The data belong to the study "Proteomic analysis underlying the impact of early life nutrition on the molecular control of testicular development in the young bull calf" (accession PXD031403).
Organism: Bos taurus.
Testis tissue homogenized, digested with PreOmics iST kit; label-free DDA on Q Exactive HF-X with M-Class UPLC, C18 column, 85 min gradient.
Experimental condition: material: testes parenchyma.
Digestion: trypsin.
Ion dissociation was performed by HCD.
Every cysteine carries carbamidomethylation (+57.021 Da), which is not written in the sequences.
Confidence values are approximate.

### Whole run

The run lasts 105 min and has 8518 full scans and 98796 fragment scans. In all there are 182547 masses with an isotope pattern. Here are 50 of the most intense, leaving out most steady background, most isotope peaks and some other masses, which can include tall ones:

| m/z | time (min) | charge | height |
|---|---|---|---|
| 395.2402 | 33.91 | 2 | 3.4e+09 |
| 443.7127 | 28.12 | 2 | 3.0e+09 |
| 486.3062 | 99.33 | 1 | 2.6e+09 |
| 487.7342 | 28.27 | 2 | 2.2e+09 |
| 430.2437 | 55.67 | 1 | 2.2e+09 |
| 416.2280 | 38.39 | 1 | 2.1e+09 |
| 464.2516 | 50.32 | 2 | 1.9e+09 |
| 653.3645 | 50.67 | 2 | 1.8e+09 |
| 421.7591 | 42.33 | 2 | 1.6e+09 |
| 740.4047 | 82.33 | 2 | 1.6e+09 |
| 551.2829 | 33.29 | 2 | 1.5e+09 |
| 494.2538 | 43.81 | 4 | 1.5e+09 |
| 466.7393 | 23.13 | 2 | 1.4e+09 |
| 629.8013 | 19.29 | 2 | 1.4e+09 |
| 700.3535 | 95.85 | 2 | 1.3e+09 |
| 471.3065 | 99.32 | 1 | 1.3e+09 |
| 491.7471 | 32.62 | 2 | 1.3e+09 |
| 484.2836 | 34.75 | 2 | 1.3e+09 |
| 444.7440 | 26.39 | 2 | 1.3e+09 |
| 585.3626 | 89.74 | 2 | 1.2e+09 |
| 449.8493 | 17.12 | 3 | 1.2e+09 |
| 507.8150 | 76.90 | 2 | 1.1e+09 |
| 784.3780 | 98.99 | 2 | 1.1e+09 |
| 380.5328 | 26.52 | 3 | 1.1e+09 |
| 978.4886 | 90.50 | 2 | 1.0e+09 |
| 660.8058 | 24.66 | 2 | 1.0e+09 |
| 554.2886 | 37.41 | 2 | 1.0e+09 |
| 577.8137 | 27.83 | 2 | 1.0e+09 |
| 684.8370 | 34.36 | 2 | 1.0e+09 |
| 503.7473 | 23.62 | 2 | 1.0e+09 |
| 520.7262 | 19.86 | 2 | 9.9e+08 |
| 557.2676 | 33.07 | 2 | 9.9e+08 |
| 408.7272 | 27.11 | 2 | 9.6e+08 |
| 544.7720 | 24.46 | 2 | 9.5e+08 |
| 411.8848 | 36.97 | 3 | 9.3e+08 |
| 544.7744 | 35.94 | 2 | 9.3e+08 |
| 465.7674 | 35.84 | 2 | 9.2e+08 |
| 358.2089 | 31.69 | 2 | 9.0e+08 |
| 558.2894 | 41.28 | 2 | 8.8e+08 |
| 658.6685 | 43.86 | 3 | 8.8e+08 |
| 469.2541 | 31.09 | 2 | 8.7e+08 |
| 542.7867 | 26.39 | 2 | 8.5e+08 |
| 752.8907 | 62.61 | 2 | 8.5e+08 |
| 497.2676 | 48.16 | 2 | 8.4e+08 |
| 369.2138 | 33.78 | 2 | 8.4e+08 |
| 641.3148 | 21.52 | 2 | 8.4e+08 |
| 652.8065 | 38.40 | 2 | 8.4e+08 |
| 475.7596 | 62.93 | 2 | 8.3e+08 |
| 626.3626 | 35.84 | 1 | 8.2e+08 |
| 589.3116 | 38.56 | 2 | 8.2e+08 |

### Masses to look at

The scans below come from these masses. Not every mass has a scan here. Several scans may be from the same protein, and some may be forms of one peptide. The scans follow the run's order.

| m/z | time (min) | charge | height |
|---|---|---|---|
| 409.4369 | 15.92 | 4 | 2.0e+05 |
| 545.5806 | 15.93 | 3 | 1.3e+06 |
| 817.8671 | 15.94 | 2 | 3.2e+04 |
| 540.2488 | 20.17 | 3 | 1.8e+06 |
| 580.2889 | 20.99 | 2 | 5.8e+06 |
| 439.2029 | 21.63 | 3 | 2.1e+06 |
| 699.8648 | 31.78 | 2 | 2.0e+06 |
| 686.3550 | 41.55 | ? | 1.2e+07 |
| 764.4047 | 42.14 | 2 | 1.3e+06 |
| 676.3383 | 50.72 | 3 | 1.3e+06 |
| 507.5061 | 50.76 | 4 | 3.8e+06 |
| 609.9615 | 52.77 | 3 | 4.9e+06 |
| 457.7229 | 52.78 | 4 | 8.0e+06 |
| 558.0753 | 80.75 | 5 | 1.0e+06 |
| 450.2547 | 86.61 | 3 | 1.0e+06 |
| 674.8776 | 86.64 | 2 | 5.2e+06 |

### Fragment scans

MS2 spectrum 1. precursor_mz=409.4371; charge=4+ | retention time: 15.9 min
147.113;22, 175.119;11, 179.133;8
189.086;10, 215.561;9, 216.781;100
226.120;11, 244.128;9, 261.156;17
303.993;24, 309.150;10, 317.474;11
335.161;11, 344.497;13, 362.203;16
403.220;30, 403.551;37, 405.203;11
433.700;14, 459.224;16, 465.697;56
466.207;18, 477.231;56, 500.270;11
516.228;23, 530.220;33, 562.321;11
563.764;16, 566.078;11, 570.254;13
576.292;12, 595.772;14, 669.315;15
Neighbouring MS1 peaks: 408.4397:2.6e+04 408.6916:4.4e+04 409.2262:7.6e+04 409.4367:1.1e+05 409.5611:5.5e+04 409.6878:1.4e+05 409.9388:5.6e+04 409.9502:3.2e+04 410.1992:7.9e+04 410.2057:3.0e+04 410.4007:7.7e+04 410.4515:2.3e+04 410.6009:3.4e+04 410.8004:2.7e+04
Matches:
  M[+15.9949]REHVM[+15.9949]NEVDTNK (prob. 99%)
Protein: Nucleobindin 2 (NUCB2, F6Q8A8)
Fragment assignments:
* 147.11 = y1+
* 261.16 = y2+
* 362.20 = y3+
* 477.23 = y4+
* 669.32 = b5+
* 335.16 = b5++
* 465.70 = b7++
* 530.22 = b8++
* 244.13 = y2-NH3+
* 459.22 = y4-H2O+

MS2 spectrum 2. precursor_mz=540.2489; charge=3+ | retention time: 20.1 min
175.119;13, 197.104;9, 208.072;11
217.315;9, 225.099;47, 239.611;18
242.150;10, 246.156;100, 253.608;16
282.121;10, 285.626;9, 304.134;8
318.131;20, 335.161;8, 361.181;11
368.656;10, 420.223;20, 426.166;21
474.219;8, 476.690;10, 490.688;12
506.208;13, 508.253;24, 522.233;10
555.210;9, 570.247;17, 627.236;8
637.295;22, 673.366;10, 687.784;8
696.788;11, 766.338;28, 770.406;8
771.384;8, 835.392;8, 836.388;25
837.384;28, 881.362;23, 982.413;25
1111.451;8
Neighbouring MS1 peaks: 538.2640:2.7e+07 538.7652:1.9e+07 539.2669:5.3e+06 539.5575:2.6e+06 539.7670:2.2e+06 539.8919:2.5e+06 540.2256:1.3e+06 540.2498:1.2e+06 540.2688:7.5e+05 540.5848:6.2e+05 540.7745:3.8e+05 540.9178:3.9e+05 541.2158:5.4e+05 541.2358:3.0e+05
Matches:
  M[+15.9949]REHVMNEVDTNK (prob. 90%)
Protein: Nucleobindin 2 (NUCB2, F6Q8A8)
Fragment assignments:
* 570.25 = b4+
* 285.63 = b4++
* 335.16 = b5++
* 522.23 = b8++

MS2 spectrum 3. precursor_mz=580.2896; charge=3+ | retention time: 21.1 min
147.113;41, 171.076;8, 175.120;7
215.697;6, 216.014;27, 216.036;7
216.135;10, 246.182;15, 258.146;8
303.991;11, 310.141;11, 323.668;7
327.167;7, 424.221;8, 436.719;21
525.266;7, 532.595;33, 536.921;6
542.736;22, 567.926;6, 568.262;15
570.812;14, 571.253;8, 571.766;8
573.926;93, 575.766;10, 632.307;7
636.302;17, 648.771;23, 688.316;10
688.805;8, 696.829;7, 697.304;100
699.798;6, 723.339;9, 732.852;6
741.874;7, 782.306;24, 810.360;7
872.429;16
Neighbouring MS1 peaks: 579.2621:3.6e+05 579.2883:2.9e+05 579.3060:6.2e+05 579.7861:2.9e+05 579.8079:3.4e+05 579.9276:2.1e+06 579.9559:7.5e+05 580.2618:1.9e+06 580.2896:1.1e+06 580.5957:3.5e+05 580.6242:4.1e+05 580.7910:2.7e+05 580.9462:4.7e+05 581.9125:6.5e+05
Matches:
  EDLQRQHDQLEAQK at M+1 (prob. 65%)
Protein: Nucleobindin 2 (NUCB2, F6Q8A8), if the peptide is right
Fragment assignments:
* 147.11 = y1+
* 575.77 = b9++
* 632.31 = b10++
* 696.83 = b11++
* 258.15 = y2-NH3+
* 688.32 = b11-NH3++
* 723.34 = b12-H2O++

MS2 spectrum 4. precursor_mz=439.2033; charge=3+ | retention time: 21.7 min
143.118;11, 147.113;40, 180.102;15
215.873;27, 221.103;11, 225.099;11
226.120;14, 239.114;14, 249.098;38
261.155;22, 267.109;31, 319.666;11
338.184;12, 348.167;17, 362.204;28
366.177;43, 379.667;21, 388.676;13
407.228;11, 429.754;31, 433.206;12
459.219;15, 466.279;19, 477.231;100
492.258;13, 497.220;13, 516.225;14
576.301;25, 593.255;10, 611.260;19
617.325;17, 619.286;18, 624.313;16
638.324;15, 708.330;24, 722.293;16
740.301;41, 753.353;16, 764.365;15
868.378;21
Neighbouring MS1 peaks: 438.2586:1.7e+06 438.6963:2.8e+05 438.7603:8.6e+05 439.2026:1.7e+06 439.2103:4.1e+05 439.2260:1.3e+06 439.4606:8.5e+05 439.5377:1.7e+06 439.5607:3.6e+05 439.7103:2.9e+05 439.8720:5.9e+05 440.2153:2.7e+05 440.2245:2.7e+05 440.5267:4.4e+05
Compared with scan 1, the neutral mass is about 319.13 Da lighter. Recurring here: scan 1's y1+, y2+, y3+ and y4+.
Matches:
  EHVMNEVDTNK (prob. 99%)
Protein: Nucleobindin 2 (NUCB2, F6Q8A8)
Fragment assignments:
* 147.11 = y1+
* 261.16 = y2+
* 362.20 = y3+
* 477.23 = y4+
* 239.11 = y4++
* 576.30 = y5+
* 267.11 = b2+
* 366.18 = b3+
* 497.22 = b4+
* 611.26 = b5+
* 740.30 = b6+
* 459.22 = y4-H2O+
* 249.10 = b2-H2O+
* 348.17 = b3-H2O+
* 593.26 = b5-H2O+
* 722.29 = b6-H2O+
* 338.18 = a3+
* 433.21 = precursor-H2O+++
Probably co-isolated: VTHTGQVYDDGDYRK/4 at m/z 439.21, with y3+ 466.28, b6+ 624.31, y5+ 638.32, y6+ 753.35, y7+ 868.38

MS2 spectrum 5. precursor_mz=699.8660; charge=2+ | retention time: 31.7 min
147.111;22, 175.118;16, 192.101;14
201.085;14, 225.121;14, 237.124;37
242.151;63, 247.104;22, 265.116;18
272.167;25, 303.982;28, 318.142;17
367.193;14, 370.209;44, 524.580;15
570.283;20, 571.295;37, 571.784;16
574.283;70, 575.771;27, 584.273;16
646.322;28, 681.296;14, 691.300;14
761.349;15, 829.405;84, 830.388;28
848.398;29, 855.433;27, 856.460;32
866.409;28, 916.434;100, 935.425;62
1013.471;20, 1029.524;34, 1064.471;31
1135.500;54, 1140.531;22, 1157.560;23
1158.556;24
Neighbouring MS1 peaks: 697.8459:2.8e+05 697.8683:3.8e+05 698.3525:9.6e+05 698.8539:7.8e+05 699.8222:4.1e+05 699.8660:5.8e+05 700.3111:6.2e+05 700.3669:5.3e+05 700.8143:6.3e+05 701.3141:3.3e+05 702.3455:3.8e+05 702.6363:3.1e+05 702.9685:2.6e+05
Matches:
  LQQISPSAPGGESK (prob. 90%)
Protein: Nucleobindin 2 (NUCB2, F6Q8A8)
Fragment assignments:
* 147.11 = y1+
* 574.28 = y6+
* 829.41 = y9+
* 916.43 = y10+
* 1029.52 = y11+
* 1157.56 = y12+
* 242.15 = b2+
* 370.21 = b3+
* 570.28 = y12-H2O++
* 225.12 = b2-NH3+
* 1158.56 = y12+ iso1
Probably co-isolated: YTAESSDTLCPR/2 at m/z 700.31, with y1+ 175.12, b2+ 265.12, y7+ 848.40, y8+ 935.43, y9+ 1064.47, y10+ 1135.50

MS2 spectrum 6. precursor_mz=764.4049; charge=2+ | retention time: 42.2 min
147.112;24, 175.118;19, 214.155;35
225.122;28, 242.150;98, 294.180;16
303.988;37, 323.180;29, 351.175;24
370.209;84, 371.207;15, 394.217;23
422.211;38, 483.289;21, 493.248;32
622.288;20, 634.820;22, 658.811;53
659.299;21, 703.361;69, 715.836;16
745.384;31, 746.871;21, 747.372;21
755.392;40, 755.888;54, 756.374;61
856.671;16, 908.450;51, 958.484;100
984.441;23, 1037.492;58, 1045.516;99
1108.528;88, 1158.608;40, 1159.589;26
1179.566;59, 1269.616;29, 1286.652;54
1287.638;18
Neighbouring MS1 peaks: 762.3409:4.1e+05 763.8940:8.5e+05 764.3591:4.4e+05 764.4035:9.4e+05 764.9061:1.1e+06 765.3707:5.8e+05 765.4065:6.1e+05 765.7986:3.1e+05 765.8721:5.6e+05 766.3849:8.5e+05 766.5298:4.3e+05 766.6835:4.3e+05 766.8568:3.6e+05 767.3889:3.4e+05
Matches:
  LQQISPSAP[+15.9949]GGESKI (prob. 35%)
Protein: Nucleobindin 2 (NUCB2, F6Q8A8), if the peptide is right
Fragment assignments:
* 703.36 = y7+
* 958.48 = y10+
* 1045.52 = y11+
* 1158.61 = y12+
* 1286.65 = y13+
* 242.15 = b2+
* 370.21 = b3+
* 483.29 = b4+
* 422.21 = y9-H2O++
* 634.82 = y13-H2O++
* 225.12 = b2-NH3+
* 214.16 = a2+
* 755.39 = precursor-H2O++
* 755.89 = precursor-NH3++

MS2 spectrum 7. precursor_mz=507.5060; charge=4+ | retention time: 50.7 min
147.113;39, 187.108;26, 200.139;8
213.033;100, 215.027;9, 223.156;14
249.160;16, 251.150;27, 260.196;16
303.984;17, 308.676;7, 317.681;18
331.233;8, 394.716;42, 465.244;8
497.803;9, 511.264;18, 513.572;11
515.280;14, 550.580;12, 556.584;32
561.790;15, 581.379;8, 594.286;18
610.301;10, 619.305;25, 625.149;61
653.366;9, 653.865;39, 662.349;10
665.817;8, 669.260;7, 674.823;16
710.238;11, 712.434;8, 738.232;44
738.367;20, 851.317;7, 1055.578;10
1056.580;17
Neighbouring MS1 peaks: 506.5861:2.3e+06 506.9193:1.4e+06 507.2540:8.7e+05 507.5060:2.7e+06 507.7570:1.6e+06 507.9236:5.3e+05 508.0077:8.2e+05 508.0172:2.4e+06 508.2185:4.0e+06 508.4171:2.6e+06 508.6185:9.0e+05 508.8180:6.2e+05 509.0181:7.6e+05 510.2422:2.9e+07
Matches:
  AKLDSFQDTGMDHHALLK (prob. 99%)
Protein: Nucleobindin 2 (NUCB2, F6Q8A8)
Fragment assignments:
* 147.11 = y1+
* 260.20 = y2+
* 581.38 = y5+
* 511.26 = y9++
* 561.79 = y10++
* 619.31 = y11++
* 200.14 = b2+
* 515.28 = b5+
* 662.35 = b6+
* 610.30 = y11-H2O++
* 674.82 = y12-NH3++

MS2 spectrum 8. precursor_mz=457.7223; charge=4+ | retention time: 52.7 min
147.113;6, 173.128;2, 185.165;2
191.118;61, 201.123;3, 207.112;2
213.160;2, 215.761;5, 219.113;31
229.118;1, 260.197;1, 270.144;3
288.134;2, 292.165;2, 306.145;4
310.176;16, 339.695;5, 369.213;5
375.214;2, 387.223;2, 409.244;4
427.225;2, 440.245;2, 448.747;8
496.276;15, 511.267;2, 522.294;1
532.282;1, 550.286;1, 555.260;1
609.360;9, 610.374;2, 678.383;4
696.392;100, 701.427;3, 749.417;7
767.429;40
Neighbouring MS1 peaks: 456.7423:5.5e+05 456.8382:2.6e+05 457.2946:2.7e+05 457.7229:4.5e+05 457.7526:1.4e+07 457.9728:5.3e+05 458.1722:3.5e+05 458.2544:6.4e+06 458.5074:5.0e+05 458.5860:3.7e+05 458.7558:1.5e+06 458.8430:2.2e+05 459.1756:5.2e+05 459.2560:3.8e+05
Compared with scan 7, this peptide measures about 199.13 Da lighter. Recurring here: scan 7's y1+, y2+ and y9++.
Matches:
  LDSFQDTGMDHHALLK (prob. 90%)
Protein: Nucleobindin 2 (NUCB2, F6Q8A8)
Fragment assignments:
* 147.11 = y1+
* 260.20 = y2+
* 511.27 = y9++
* 229.12 = b2+
* 201.12 = a2+

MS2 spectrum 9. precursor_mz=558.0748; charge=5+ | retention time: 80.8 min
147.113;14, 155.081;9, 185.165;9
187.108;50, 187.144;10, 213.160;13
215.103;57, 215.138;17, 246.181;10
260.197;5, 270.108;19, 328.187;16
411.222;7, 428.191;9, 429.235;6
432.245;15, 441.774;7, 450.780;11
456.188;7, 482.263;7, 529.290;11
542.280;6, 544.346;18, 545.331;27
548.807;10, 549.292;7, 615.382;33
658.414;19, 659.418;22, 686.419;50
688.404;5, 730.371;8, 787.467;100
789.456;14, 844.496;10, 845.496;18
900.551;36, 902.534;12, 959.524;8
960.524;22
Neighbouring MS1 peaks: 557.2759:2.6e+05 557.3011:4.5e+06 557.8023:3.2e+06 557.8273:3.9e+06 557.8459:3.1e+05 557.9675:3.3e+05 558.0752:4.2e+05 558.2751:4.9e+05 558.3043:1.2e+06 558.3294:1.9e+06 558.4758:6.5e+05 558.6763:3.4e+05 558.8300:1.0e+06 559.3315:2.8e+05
Matches:
  QFDHLNHLNPDKFESTDLDM[+15.9949]LIK (prob. 60%)
Protein: Nucleobindin 2 (NUCB2, F6Q8A8), if the peptide is right
Fragment assignments:
* 147.11 = y1+
* 260.20 = y2+
* 187.14 = y3++
* 730.37 = b12++

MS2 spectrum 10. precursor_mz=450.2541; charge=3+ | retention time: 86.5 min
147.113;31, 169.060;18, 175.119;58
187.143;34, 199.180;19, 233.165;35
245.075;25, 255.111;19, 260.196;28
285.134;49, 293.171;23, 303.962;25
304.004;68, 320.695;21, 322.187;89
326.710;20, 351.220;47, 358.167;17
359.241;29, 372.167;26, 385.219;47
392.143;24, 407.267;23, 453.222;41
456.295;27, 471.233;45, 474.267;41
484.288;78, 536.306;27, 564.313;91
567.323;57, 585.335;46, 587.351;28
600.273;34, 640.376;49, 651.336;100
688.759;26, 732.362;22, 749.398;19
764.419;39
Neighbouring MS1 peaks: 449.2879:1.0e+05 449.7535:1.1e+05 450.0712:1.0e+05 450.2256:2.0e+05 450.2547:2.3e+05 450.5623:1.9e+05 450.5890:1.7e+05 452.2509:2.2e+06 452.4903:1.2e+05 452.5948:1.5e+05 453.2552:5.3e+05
Matches:
  DRLVTLDEFLK (prob. 99%)
Protein: Nucleobindin 2 (NUCB2, F6Q8A8)
Fragment assignments:
* 147.11 = y1+
* 260.20 = y2+
* 407.27 = y3+
* 536.31 = y4+
* 651.34 = y5+
* 764.42 = y6+
* 385.22 = b3+
* 484.29 = b4+
* 585.34 = b5+
* 293.17 = b5++
* 255.11 = b2-NH3+
* 567.32 = b5-H2O+
* 456.30 = a4+
* 392.14 = internal DEF

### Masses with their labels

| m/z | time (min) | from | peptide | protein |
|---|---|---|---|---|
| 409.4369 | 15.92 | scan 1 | M[+15.9949]REHVM[+15.9949]NEVDTNK | NUCB2 |
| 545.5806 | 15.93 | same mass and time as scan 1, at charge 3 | M[+15.9949]REHVM[+15.9949]NEVDTNK | NUCB2 |
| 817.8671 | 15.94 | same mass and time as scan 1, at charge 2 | M[+15.9949]REHVM[+15.9949]NEVDTNK | NUCB2 |
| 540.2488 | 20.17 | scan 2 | M[+15.9949]REHVMNEVDTNK | NUCB2 |
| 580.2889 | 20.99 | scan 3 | EDLQRQHDQLEAQK at M+1 (uncertain) | NUCB2, if the peptide is right |
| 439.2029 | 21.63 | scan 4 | EHVMNEVDTNK | NUCB2 |
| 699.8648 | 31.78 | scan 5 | LQQISPSAPGGESK | NUCB2 |
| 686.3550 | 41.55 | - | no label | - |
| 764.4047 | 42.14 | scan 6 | LQQISPSAP[+15.9949]GGESKI (only a guess) | NUCB2, if the peptide is right |
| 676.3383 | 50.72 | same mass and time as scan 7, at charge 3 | AKLDSFQDTGMDHHALLK | NUCB2 |
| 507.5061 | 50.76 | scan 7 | AKLDSFQDTGMDHHALLK | NUCB2 |
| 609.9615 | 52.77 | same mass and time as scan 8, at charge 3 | LDSFQDTGMDHHALLK | NUCB2 |
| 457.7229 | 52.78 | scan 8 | LDSFQDTGMDHHALLK | NUCB2 |
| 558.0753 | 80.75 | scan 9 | QFDHLNHLNPDKFESTDLDM[+15.9949]LIK (uncertain) | NUCB2, if the peptide is right |
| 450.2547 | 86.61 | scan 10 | DRLVTLDEFLK | NUCB2 |
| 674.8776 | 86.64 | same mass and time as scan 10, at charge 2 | DRLVTLDEFLK | NUCB2 |

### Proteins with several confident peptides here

- Scans 1, 2, 4, 5, 7, 8 and 10: 6 peptides of Nucleobindin 2 (NUCB2, F6Q8A8). These scans cover residues 134-151, 311-334 and 415-428 of its 429 residues. Scans 3, 6 and 9 may belong here too.